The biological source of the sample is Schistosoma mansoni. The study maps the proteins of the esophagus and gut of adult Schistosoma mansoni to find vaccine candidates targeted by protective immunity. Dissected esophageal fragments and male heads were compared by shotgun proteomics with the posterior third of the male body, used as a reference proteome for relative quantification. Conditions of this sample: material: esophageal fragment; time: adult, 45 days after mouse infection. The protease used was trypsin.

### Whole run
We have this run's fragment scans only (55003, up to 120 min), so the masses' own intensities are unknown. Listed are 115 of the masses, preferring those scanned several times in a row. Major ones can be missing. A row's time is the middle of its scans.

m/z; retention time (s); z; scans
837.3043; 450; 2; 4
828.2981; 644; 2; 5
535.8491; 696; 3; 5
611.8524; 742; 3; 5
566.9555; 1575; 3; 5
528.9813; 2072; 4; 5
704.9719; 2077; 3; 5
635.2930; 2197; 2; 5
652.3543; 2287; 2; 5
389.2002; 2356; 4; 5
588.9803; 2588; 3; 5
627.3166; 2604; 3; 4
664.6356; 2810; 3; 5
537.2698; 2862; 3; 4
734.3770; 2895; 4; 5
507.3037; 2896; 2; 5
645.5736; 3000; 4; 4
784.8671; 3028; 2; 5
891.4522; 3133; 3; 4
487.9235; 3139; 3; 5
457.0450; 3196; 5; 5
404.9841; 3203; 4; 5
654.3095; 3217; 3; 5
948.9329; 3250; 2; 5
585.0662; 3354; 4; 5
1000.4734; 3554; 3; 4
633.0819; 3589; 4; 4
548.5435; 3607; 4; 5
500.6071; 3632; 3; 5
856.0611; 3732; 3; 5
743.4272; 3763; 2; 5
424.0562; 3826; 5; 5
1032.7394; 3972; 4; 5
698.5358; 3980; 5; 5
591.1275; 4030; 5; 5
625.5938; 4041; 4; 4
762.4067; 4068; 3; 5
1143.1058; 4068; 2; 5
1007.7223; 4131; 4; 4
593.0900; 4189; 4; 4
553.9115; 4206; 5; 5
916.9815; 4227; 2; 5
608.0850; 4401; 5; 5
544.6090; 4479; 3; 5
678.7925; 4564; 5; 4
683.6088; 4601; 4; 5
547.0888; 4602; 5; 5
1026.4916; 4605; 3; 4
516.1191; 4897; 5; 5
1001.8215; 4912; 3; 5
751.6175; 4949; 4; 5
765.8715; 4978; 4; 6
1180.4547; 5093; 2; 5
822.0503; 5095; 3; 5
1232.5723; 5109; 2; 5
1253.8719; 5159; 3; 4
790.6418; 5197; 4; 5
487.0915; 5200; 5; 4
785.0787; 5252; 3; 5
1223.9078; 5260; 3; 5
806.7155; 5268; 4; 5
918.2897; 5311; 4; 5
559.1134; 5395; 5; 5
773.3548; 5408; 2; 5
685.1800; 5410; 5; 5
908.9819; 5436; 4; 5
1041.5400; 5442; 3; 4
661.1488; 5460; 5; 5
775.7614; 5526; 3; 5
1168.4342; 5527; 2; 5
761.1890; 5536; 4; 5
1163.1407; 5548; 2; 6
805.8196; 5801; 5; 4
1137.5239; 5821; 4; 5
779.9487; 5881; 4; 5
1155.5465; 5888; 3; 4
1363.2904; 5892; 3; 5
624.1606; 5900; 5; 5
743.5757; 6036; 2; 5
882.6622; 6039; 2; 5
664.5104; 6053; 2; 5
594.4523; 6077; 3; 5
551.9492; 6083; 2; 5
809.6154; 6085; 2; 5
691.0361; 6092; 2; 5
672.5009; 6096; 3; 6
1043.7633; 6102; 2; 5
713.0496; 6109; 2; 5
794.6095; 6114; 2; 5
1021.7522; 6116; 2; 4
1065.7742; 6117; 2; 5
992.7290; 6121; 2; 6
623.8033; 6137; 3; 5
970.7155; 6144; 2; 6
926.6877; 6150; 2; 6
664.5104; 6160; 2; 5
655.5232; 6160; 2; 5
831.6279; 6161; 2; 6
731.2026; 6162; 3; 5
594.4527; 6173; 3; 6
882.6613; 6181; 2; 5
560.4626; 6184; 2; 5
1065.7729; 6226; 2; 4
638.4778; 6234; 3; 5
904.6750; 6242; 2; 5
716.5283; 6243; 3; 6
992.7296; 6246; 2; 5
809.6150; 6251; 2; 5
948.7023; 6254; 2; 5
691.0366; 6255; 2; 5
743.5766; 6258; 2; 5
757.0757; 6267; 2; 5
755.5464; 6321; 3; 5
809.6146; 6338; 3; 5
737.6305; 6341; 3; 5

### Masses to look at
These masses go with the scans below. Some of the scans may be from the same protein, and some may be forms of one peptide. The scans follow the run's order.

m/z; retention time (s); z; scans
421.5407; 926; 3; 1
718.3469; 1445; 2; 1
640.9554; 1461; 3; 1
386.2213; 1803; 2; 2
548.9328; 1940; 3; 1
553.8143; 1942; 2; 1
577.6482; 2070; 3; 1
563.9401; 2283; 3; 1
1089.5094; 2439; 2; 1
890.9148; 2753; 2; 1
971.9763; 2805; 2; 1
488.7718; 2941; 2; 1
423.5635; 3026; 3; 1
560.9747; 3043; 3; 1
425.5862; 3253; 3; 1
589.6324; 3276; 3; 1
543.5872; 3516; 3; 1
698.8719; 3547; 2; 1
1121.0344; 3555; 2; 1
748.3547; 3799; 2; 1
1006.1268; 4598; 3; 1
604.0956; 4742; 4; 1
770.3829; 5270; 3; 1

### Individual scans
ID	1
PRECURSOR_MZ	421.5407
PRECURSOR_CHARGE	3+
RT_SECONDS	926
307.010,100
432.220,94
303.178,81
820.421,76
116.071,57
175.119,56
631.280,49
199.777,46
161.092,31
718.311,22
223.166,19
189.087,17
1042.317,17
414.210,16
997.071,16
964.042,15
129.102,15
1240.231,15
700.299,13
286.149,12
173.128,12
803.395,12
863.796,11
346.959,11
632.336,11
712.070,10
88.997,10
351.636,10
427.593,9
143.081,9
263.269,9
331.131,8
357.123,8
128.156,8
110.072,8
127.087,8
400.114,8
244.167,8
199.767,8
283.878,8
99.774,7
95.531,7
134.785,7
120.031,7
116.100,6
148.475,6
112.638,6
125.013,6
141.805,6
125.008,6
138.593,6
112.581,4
Top hit: STNRGDSIEQR 99%
Identified fragments:
y3: 432.220
y2: 303.178
y1: 175.119
b6: 631.280
a2: 161.092
b7: 718.311
b2: 189.087
y3-H2O: 414.210
b7-H2O: 700.299
y2-NH3: 286.149
y5: 632.336

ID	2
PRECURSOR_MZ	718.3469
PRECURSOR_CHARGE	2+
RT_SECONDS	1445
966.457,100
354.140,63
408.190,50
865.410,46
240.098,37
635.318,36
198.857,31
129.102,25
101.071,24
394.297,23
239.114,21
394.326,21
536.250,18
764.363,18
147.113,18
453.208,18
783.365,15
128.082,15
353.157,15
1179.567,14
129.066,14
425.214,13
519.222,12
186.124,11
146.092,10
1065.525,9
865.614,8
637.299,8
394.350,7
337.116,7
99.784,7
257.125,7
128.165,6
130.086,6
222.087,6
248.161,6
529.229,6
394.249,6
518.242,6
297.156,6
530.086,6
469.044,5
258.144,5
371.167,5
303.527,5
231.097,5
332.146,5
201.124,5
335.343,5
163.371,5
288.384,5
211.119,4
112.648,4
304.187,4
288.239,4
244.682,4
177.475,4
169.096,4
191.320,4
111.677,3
Top hit: QQNVTTEVQC(cam)TK 99%
Identified fragments:
y8: 966.457
b3-NH3: 354.140
y3: 408.190
y7: 865.410
b2-NH3: 240.098
y5: 635.318
y1-H2O: 129.102
a1: 101.071
b2-H2O: 239.114
y4: 536.250
y6: 764.363
y1: 147.113
b4-NH3: 453.208
b7-H2O: 783.365
b3-H2O: 353.157
y10: 1179.567
y4-NH3: 519.222
y9: 1065.525
b2: 257.125
y1-NH3: 130.086
y2: 248.161
y4-H2O: 518.242
b3: 371.167
TE internal: 231.097
TTE internal: 332.146
VT internal: 201.124

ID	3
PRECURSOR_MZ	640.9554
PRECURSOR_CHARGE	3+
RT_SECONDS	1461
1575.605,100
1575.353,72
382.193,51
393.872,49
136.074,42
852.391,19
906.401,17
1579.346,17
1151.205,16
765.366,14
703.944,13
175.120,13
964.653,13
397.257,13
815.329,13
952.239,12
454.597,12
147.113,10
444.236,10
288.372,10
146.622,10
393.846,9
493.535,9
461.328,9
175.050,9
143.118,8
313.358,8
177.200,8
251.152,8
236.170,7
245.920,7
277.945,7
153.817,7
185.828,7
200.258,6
Top hit: KNC(cam)TTATEYSDSDSTIK 90%
Identified fragments:
immonium Y: 136.074
y8: 852.391
b8: 906.401
y7: 765.366
y1: 147.113

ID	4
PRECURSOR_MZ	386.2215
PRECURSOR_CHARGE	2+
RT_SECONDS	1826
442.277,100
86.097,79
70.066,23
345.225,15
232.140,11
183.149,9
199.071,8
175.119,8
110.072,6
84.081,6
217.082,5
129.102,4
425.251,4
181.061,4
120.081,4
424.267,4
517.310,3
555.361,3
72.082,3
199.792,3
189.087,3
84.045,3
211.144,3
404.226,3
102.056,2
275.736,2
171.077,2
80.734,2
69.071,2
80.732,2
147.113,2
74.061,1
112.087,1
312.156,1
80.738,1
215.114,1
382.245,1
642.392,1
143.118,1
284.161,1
Top hit: ESIPIGR 99%
Identified fragments:
y4: 442.277
immonium L/I: 86.097
immonium P: 70.066
y3: 345.225
y2: 232.140
IP-CO internal: 183.149
b2-H2O: 199.071
y1: 175.119
b2: 217.082
y4-NH3: 425.251
y4-H2O: 424.267
y5: 555.361
a2: 189.087
immonium E-H2O: 84.045
IP internal: 211.144
a1: 102.056
immonium R-NH3: 112.087
b3-H2O: 312.156
y2-NH3: 215.114
y6: 642.392

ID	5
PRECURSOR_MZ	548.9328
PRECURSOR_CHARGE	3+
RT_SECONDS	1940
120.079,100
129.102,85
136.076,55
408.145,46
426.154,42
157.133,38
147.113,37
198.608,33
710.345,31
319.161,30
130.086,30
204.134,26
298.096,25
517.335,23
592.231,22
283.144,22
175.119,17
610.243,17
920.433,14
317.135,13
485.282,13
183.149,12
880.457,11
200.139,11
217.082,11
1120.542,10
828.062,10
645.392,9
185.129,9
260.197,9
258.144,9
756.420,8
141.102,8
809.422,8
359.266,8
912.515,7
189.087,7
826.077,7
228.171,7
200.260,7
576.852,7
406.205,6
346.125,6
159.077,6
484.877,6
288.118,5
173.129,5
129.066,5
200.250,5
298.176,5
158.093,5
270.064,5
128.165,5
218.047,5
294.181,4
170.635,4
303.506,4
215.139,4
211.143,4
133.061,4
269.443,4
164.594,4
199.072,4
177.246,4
Top hit: HC(cam)QPSFDQQSAVIK 99%
Identified fragments:
immonium F: 120.079
y1-H2O: 129.102
b3-H2O: 408.145
b3: 426.154
y1: 147.113
y1-NH3: 130.086
b2: 298.096
y5: 517.335
b5-H2O: 592.231
b5: 610.243
y6: 645.392
y2: 260.197
SAV internal: 258.144
y7-NH3: 756.420
y3: 359.266

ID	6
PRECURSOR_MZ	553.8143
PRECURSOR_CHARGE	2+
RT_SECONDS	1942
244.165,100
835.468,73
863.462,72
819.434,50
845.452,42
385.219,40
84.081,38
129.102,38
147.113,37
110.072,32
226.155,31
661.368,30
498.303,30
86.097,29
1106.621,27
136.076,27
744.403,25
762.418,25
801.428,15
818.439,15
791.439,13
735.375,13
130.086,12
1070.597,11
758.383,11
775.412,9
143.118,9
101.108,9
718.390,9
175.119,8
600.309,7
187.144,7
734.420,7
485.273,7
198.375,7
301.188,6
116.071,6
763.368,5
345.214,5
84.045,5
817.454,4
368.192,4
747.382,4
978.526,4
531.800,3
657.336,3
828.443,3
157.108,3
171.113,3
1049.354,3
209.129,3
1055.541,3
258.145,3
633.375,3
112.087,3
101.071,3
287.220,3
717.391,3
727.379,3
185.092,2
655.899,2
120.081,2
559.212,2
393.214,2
Top hit: RLDIYTTPK 99%
Identified fragments:
y2: 244.165
a7: 835.468
b7: 863.462
b7-H2O: 845.452
b3: 385.219
immonium K-NH3: 84.081
y1-H2O: 129.102
y1: 147.113
y2-H2O: 226.155
b5: 661.368
b4: 498.303
immonium L/I: 86.097
prec: 1106.621
immonium Y: 136.076
b6-H2O: 744.403
b6: 762.418
y1-NH3: 130.086
immonium K: 101.108
a6: 734.420
y3: 345.214
b3-NH3: 368.192
a5: 633.375
immonium R-NH3: 112.087

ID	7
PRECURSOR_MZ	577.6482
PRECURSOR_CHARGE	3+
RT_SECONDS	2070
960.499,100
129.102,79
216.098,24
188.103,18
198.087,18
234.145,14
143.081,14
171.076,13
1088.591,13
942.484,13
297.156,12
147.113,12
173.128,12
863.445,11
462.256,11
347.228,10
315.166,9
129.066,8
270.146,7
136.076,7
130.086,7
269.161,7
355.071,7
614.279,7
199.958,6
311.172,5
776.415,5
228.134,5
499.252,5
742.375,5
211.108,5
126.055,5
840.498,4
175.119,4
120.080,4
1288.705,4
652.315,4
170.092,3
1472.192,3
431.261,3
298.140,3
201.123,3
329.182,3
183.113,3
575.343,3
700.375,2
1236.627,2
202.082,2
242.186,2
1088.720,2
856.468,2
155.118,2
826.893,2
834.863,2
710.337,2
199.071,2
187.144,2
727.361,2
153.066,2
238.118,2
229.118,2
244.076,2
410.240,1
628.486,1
Top hit: NTVQSIKPSSNIDLSK 99%
Identified fragments:
y9: 960.499
y1-H2O: 129.102
b2: 216.098
a2: 188.103
b2-H2O: 198.087
y2: 234.145
y10: 1088.591
y9-H2O: 942.484
b3-H2O: 297.156
y1: 147.113
TV-CO internal: 173.128
y8: 863.445
y4: 462.256
y3: 347.228
b3: 315.166
y1-NH3: 130.086
PSSNID internal: 614.279
TVQ-H2O internal: 311.172
y7: 776.415
VQ internal: 228.134
PSSNI internal: 499.252
y12: 1288.705
b3-NH3: 298.140
TV internal: 201.123
TVQ internal: 329.182
TV-H2O internal: 183.113
y5: 575.343
y13-NH3²⁺: 700.375
SN internal: 202.082
IK internal: 242.186
b2-NH3: 199.071
ID internal: 229.118

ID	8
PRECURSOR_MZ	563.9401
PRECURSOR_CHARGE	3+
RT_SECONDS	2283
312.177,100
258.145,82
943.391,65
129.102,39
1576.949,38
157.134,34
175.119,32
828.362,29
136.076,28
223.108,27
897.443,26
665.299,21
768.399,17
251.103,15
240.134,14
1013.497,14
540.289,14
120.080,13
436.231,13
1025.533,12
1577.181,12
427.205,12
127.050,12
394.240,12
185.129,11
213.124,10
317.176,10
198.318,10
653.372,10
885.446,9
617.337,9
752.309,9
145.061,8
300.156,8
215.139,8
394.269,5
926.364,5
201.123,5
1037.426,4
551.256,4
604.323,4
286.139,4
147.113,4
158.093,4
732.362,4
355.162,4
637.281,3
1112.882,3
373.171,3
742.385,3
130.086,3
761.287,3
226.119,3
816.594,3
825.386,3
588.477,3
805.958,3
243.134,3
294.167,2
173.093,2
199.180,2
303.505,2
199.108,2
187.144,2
Top hit: none found

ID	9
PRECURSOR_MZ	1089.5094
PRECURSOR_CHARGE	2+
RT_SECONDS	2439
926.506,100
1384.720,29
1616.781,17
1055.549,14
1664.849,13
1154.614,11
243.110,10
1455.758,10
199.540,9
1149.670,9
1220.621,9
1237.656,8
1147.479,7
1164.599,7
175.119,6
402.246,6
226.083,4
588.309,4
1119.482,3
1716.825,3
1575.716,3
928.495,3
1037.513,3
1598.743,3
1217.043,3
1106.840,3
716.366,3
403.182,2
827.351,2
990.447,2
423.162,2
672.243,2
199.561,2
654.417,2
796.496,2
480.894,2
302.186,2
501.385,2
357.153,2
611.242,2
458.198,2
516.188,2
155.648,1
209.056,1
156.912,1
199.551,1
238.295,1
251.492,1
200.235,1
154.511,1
Top hit: no confident match

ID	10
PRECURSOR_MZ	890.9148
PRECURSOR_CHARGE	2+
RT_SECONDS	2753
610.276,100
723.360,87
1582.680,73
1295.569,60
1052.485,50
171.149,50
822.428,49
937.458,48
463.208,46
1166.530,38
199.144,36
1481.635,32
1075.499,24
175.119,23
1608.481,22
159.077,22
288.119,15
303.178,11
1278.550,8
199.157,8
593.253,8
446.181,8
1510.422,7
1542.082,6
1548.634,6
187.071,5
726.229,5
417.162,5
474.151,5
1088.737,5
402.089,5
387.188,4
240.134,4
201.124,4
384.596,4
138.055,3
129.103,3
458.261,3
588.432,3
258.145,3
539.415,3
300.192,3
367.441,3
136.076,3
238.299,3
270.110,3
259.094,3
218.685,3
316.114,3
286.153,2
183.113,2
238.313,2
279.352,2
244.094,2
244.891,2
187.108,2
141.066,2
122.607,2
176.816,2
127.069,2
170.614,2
Top hit: VVTGEENDDVIFC(cam)QR 99%
Identified fragments:
y4: 610.276
y5: 723.360
y13: 1582.680
y10: 1295.569
y8: 1052.485
a2: 171.149
y6: 822.428
y7: 937.458
y3: 463.208
y9: 1166.530
b2: 199.144
y12: 1481.635
y1: 175.119
TG internal: 159.077
TGE internal: 288.119
y2: 303.178
y10-NH3: 1278.550
y4-NH3: 593.253
y3-NH3: 446.181
GE internal: 187.071
TGEE internal: 417.162
VTGE internal: 387.188
VTG-H2O internal: 240.134
VT internal: 201.124
VTG internal: 258.145
b3: 300.192
TGE-H2O internal: 270.110
EE internal: 259.094
GEE internal: 316.114
y2-NH3: 286.153
VT-H2O internal: 183.113
EN internal: 244.094
TG-H2O internal: 141.066

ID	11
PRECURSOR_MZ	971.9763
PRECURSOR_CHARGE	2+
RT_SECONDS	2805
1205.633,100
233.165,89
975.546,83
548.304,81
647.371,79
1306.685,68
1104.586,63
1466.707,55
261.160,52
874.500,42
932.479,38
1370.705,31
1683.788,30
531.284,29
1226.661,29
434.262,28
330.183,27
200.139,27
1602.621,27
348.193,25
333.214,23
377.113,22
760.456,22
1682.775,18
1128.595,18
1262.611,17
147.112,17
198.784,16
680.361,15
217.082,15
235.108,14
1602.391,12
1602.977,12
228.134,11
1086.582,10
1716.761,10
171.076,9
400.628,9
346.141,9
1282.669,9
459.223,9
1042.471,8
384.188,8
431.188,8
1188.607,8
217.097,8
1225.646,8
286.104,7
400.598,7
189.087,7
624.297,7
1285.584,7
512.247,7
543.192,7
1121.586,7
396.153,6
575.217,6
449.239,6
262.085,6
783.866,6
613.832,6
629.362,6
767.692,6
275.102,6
Top hit: IFSEC(cam)TTETNIVNTSVK 99%
Identified fragments:
y11: 1205.633
a2: 233.165
y9: 975.546
y5: 548.304
y6: 647.371
y12: 1306.685
y10: 1104.586
y13: 1466.707
b2: 261.160
y8: 874.500
y15 iso1: 1683.788
y4: 434.262
b3-H2O: 330.183
NI-CO internal: 200.139
b3: 348.193
y3: 333.214
SEC(cam) internal: 377.113
y7: 760.456
y15: 1682.775
y1: 147.112
SE internal: 217.082
FS internal: 235.108
NI internal: 228.134
y10-H2O: 1086.582
TS-H2O internal: 171.076
b4-H2O: 459.223
y11-NH3: 1188.607
FS-H2O internal: 217.097
TS internal: 189.087
C(cam)T internal: 262.085
y6-H2O: 629.362

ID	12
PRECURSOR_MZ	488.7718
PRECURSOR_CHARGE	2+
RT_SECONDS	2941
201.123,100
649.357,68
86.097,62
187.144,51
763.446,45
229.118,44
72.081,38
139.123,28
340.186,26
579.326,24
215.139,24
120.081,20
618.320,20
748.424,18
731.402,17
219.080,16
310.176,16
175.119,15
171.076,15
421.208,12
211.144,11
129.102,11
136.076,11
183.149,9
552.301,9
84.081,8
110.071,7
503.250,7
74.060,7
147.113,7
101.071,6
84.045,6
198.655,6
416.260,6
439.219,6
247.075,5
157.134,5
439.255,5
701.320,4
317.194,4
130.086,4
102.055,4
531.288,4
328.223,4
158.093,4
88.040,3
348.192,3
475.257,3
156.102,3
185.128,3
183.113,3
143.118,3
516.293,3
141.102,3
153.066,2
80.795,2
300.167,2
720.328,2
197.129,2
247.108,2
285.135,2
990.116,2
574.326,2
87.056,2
Top hit: DIVPLEYK 99%
Identified fragments:
a2: 201.123
y5: 649.357
immonium L/I: 86.097
b2: 229.118
immonium V: 72.081
PLE internal: 340.186
y6: 748.424
y6-NH3: 731.402
y2: 310.176
y3-H2O: 421.208
PL internal: 211.144
y1-H2O: 129.102
immonium Y: 136.076
PL-CO internal: 183.149
y4: 552.301
immonium K-NH3: 84.081
PLEY internal: 503.250
y1: 147.113
immonium E-H2O: 84.045
y3: 439.219
VPLE internal: 439.255
y1-NH3: 130.086
immonium E: 102.055
a1: 88.040
VP internal: 197.129
Probably mixed in: TLLAYVAAR/2 at m/z 489.29, with y1 175.119, b2 215.139, y3 317.194, b3 328.223, y4 416.260, y5 579.326, y7 763.446

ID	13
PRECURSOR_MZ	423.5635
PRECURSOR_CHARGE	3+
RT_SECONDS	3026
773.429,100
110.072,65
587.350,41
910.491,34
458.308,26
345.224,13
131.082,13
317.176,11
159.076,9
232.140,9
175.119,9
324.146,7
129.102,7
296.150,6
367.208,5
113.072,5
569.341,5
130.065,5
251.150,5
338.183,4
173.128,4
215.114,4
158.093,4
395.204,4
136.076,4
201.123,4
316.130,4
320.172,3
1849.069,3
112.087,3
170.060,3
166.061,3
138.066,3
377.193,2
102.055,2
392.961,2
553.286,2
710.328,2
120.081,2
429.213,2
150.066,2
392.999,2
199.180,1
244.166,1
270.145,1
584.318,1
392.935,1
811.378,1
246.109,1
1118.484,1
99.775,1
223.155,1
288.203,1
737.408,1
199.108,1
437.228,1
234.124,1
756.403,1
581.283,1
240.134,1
Top hit: TGSLHWELLGR 99%
Identified fragments:
y6: 773.429
immonium H: 110.072
y5: 587.350
y7: 910.491
y4: 458.308
y3: 345.224
a2: 131.082
b2: 159.076
y2: 232.140
y1: 175.119
HW internal: 324.146
HW-CO internal: 296.150
y5-H2O: 569.341
LH internal: 251.150
SLH internal: 338.183
SL-CO internal: 173.128
y2-NH3: 215.114
y1-NH3: 158.093
GSLH internal: 395.204
SL internal: 201.123
WE internal: 316.130
SLH-H2O internal: 320.172
immonium R-NH3: 112.087
immonium E: 102.055
WEL internal: 429.213
y10²⁺: 584.318
b7: 811.378
b3: 246.109
LH-CO internal: 223.155
LHW internal: 437.228
y6-NH3: 756.403

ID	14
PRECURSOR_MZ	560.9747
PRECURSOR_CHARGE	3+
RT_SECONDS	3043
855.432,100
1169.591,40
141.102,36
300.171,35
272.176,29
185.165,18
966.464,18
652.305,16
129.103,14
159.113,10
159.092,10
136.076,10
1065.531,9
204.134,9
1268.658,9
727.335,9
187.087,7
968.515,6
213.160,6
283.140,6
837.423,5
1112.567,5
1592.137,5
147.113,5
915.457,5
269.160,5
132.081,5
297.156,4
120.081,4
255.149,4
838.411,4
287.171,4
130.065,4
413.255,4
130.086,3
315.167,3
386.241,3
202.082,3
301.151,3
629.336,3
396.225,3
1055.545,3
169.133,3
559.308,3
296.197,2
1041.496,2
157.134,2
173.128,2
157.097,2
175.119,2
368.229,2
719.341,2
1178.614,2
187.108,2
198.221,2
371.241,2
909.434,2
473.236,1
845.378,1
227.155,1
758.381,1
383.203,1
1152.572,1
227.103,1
Top hit: IWLVGGSIPERGPDGK 98%
Identified fragments:
y8: 855.432
y12: 1169.591
b2: 300.171
a2: 272.176
LV-CO internal: 185.165
PERGPD internal: 652.305
y1-H2O: 129.103
immonium W: 159.092
y2: 204.134
y13: 1268.658
y9: 968.515
LV internal: 213.160
y8-H2O: 837.423
y11: 1112.567
y1: 147.113
y8-NH3: 838.411
b3: 413.255
y1-NH3: 130.086
GGSI internal: 315.167
GGS internal: 202.082
y3-H2O: 301.151
y6: 629.336
y10: 1055.545
VG internal: 157.097
y2-NH3: 187.108
y5: 473.236
y7: 758.381
PER internal: 383.203
y12-NH3: 1152.572
PE internal: 227.103

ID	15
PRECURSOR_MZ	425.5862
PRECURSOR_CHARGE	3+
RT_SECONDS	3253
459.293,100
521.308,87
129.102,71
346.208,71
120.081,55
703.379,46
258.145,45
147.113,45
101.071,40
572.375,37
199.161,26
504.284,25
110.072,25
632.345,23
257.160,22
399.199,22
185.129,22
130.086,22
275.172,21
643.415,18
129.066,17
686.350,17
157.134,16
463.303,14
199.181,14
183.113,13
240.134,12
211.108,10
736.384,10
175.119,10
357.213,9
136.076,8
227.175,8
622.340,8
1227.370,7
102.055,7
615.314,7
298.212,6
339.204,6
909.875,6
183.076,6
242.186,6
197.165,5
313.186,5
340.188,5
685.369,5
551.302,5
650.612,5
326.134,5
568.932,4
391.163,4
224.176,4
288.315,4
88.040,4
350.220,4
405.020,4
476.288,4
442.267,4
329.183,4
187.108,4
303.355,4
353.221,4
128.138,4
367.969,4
Top hit: KLDFQALLAQK 99%
Identified fragments:
y4: 459.293
y1-H2O: 129.102
y3: 346.208
immonium F: 120.081
b6: 703.379
y2-NH3: 258.145
y1: 147.113
immonium Q: 101.071
y5: 572.375
b4: 504.284
b5: 632.345
y2-H2O: 257.160
AL internal: 185.129
y1-NH3: 130.086
y2: 275.172
y6: 643.415
b6-NH3: 686.350
AL-CO internal: 157.134
LL-CO internal: 199.181
b3: 357.213
LL internal: 227.175
b5-NH3: 615.314
ALL internal: 298.212
b3-H2O: 339.204
b2: 242.186
QAL internal: 313.186
b3-NH3: 340.188
b6-H2O: 685.369
DFQ internal: 391.163
b2-H2O: 224.176
immonium D: 88.040
a4: 476.288
y4-NH3: 442.267
y3-NH3: 329.183

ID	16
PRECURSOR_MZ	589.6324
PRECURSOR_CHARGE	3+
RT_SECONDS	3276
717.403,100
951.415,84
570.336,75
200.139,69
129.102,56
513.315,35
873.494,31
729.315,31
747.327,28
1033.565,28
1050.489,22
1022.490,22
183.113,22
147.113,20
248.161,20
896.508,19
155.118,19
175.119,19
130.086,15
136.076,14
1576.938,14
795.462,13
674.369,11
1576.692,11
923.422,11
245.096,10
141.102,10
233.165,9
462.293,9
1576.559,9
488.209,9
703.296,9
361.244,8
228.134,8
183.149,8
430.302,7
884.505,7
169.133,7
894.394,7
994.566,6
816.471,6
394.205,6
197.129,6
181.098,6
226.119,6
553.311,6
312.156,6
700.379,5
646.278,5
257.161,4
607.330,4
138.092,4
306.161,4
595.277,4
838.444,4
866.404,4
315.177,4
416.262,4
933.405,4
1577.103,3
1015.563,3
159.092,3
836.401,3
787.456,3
Top hit: DRTDTGTFGVFGPQLR 99%
Identified fragments:
y6: 717.403
b9: 951.415
y5: 570.336
y4: 513.315
y8: 873.494
b7-H2O: 729.315
b7: 747.327
b10: 1050.489
a10: 1022.490
y1: 175.119
a9: 923.422
b4: 488.209
b8: 894.394
y7: 816.471
PQ internal: 226.119
y5-NH3: 553.311
y6-NH3: 700.379
b6: 646.278
y4²⁺: 257.161
a8: 866.404
y3: 416.262
b9-H2O: 933.405
Probably mixed in: QGEFKVEAGKSPVDPIEDLGLK/4 at m/z 589.82, with y1 147.113, y4 430.302, y6 674.369, y7 787.456, y8 884.505

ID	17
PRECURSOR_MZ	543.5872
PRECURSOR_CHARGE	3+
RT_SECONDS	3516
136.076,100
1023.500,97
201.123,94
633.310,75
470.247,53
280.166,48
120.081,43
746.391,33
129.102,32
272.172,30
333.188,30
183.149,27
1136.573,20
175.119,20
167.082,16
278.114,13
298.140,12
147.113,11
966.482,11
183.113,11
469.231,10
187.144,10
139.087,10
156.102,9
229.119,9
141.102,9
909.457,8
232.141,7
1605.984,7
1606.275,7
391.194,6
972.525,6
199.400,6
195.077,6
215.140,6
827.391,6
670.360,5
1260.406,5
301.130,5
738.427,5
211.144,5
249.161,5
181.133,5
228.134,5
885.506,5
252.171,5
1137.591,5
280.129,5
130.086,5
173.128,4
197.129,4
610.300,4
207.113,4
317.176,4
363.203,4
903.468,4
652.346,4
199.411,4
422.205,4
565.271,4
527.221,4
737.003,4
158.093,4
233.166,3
Top hit: not identified

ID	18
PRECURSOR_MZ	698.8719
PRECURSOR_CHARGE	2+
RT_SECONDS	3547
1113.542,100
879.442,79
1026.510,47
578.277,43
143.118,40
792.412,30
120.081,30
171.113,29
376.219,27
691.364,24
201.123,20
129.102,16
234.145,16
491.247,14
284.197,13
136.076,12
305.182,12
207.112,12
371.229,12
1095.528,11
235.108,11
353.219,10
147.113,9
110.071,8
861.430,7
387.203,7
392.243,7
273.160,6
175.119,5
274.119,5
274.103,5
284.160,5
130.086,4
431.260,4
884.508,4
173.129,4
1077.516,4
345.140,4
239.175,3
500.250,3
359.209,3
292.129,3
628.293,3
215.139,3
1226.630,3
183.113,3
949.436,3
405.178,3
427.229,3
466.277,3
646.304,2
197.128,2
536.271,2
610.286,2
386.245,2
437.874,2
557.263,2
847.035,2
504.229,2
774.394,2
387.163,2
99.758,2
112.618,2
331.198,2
Top hit: GLISFSTLSDAASK 99%
Identified fragments:
y11: 1113.542
y9: 879.442
y10: 1026.510
y6: 578.277
a2: 143.118
y8: 792.412
immonium F: 120.081
b2: 171.113
y4: 376.219
y7: 691.364
IS internal: 201.123
y1-H2O: 129.102
y2: 234.145
y5: 491.247
b3: 284.197
y3: 305.182
SF-CO internal: 207.112
b4: 371.229
y11-H2O: 1095.528
SF internal: 235.108
b4-H2O: 353.219
y1: 147.113
y9-H2O: 861.430
SDA internal: 274.103
y1-NH3: 130.086
IS-CO internal: 173.129
SDAA internal: 345.140
TL internal: 215.139
y12: 1226.630
IS-H2O internal: 183.113
TL-H2O internal: 197.128
y8-H2O: 774.394

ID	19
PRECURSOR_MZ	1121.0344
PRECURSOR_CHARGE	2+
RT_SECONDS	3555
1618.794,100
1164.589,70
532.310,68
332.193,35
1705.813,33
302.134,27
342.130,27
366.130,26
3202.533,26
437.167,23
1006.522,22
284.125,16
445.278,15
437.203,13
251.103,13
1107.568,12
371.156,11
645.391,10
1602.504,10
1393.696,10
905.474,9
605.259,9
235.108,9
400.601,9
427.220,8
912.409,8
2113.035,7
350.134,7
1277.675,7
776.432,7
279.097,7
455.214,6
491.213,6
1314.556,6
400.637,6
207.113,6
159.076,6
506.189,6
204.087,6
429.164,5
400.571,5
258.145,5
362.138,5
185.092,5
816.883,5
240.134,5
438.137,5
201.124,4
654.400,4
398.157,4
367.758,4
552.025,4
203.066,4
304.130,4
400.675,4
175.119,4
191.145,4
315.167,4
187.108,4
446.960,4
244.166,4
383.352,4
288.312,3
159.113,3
Top hit: VSDYASPEDLGTTEMISIGQK 99%
Identified fragments:
y15: 1618.794
y11: 1164.589
y5: 532.310
y3: 332.193
y16: 1705.813
b3: 302.134
PED internal: 342.130
SDY internal: 366.130
SDYA internal: 437.167
y9: 1006.522
b3-H2O: 284.125
y4: 445.278
DY-CO internal: 251.103
y10: 1107.568
y6: 645.391
y8: 905.474
b6-H2O: 605.259
YA internal: 235.108
DYA internal: 350.134
y12: 1277.675
y7: 776.432
DY internal: 279.097
PEDL internal: 455.214
YA-CO internal: 207.113
AS internal: 159.076
SPED internal: 429.164
y2-NH3: 258.145
TEM internal: 362.138
SP internal: 185.092
IS internal: 201.124
SD internal: 203.066
y3-NH3: 315.167
b2: 187.108
a2: 159.113

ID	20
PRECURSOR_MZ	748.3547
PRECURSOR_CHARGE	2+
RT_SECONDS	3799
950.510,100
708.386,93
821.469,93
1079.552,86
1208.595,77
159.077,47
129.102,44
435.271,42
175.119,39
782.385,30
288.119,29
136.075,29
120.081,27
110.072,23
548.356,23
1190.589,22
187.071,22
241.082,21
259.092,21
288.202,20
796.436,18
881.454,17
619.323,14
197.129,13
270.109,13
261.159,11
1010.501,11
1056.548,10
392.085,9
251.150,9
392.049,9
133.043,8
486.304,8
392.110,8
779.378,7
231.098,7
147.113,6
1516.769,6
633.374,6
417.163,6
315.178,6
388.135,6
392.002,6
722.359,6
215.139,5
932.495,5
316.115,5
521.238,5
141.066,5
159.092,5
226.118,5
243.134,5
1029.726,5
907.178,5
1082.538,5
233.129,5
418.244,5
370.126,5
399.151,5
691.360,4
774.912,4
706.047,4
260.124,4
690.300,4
Top hit: TGEEEELC(cam)IFLR 90%
Identified fragments:
y7: 950.510
y5: 708.386
y6: 821.469
y8: 1079.552
y9: 1208.595
b2: 159.077
y3: 435.271
y1: 175.119
b3: 288.119
immonium F: 120.081
y4: 548.356
y9-H2O: 1190.589
GE internal: 187.071
EE-H2O internal: 241.082
EE internal: 259.092
y2: 288.202
b3-H2O: 270.109
IF internal: 261.159
immonium C(cam): 133.043
EE-CO internal: 231.098
b4: 417.163
EEE internal: 388.135
EL-CO internal: 215.139
y7-H2O: 932.495
GEE internal: 316.115
b2-H2O: 141.066
EL internal: 243.134
y3-NH3: 418.244
EEE-H2O internal: 370.126
b4-H2O: 399.151
y5-NH3: 691.360
a3: 260.124

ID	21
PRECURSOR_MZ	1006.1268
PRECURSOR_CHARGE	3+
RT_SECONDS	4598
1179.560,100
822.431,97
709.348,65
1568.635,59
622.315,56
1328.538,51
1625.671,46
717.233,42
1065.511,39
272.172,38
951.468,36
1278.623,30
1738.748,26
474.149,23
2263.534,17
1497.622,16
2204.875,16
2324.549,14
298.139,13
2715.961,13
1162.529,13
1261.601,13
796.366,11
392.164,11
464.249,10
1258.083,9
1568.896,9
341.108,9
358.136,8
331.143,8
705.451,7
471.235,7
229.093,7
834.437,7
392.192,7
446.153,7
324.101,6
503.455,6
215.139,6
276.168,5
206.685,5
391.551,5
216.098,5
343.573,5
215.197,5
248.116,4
Top hit: C(cam)LGC(cam)Q(-nh3)DIVDHFPAEIVNNELSGTSTTR 70%
Identified fragments:
y11: 1179.560
y8: 822.431
y7: 709.348
y6: 622.315
b11: 1328.538
b14: 1625.671
b6: 717.233
y10: 1065.511
y9: 951.468
y12: 1278.623
b15: 1738.748
PAE internal: 298.139
y11-NH3: 1162.529
y12-NH3: 1261.601
y4: 464.249
NNE internal: 358.136
b3: 331.143
NN internal: 229.093
y2: 276.168

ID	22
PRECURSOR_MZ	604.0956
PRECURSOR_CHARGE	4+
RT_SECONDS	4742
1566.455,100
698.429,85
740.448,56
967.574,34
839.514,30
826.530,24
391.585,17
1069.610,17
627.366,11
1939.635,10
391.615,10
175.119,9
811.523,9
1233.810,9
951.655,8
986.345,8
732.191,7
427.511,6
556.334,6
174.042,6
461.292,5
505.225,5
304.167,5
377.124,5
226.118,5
Top hit: (ac)-MLRLALVQMFVGADKPANIKR 90%
Identified fragments:
y6: 698.429
b6: 740.448
b8: 967.574
b7: 839.514
y7: 826.530
y10: 1069.610
b5: 627.366
y1: 175.119
a7: 811.523
b4: 556.334
FVG internal: 304.167

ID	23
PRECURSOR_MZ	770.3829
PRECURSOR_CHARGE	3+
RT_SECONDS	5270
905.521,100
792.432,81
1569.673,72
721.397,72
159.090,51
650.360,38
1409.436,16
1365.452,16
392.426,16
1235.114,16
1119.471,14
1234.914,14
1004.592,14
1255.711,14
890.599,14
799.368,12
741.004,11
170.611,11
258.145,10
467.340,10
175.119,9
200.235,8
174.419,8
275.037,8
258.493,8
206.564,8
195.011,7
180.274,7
Top hit: SGLSEDSGSGLEWVLAAVNYVR 90%
Identified fragments:
y8: 905.521
y7: 792.432
y6: 721.397
immonium W: 159.090
y5: 650.360
b12: 1119.471
y9: 1004.592
b3: 258.145
y1: 175.119

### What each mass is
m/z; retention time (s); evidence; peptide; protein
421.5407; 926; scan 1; STNRGDSIEQR; Serine/threonine kinase (A0A5K4EUF5)
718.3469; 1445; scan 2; QQNVTTEVQC(cam)TK; Putative ran-binding protein (A0A5K4EA81)
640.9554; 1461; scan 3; KNC(cam)TTATEYSDSDSTIK; Putative ran-binding protein (A0A5K4EA81)
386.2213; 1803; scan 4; ESIPIGR; omega-amidase (A0A5K4F420)
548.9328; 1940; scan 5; HC(cam)QPSFDQQSAVIK; Serine/threonine kinase (A0A5K4EUF5)
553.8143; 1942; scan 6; RLDIYTTPK; omega-amidase (A0A5K4F420)
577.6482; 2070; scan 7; NTVQSIKPSSNIDLSK; Putative ran-binding protein (A0A5K4EA81)
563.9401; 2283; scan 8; no label; -
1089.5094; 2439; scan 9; no label; -
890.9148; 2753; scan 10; VVTGEENDDVIFC(cam)QR; Putative ran-binding protein (A0A5K4EA81)
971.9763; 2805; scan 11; IFSEC(cam)TTETNIVNTSVK; Putative ran-binding protein (A0A5K4EA81)
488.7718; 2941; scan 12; DIVPLEYK; Putative ran-binding protein (A0A5K4EA81)
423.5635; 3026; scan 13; TGSLHWELLGR; omega-amidase (A0A5K4F420)
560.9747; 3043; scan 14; IWLVGGSIPERGPDGK; omega-amidase (A0A5K4F420)
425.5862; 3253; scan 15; KLDFQALLAQK; Serine/threonine kinase (A0A5K4EUF5)
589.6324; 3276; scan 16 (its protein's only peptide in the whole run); DRTDTGTFGVFGPQLR; Thymidylate synthase (G4V8Q8) (rests on one peptide)
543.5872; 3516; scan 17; no label; -
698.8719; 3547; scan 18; GLISFSTLSDAASK; Putative ran-binding protein (A0A5K4EA81)
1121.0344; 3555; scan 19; VSDYASPEDLGTTEMISIGQK; Serine/threonine kinase (A0A5K4EUF5)
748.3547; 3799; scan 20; TGEEEELC(cam)IFLR; Putative ran-binding protein (A0A5K4EA81)
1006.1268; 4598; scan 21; C(cam)LGC(cam)Q(-nh3)DIVDHFPAEIVNNELSGTSTTR (uncertain); Serine/threonine kinase (A0A5K4EUF5), if the peptide is right
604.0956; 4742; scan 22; (ac)-MLRLALVQMFVGADKPANIKR; omega-amidase (A0A5K4F420)
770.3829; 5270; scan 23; SGLSEDSGSGLEWVLAAVNYVR; Serine/threonine kinase (A0A5K4EUF5)

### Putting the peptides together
- Scans 1, 5, 15, 19 and 23: 5 peptides of Serine/threonine kinase (A0A5K4EUF5). These scans cover residues 125-149, 488-509, 756-776 and 1101-1111 of its 1167 residues. Scan 21 may belong here too.
- Scans 2, 3, 7, 10, 11, 12, 18 and 20: 8 peptides of Putative ran-binding protein (A0A5K4EA81). These scans cover residues 1535-1551, 1598-1613, 1848-1862, 2080-2096, 2103-2114, 2130-2143, 2204-2215 and 2255-2262 of its 2337 residues.
- Scans 4, 6, 13, 14 and 22: 5 peptides of omega-amidase (A0A5K4F420). These scans cover residues 1-21, 78-93, 194-204, 267-273 and 276-284 of its 290 residues.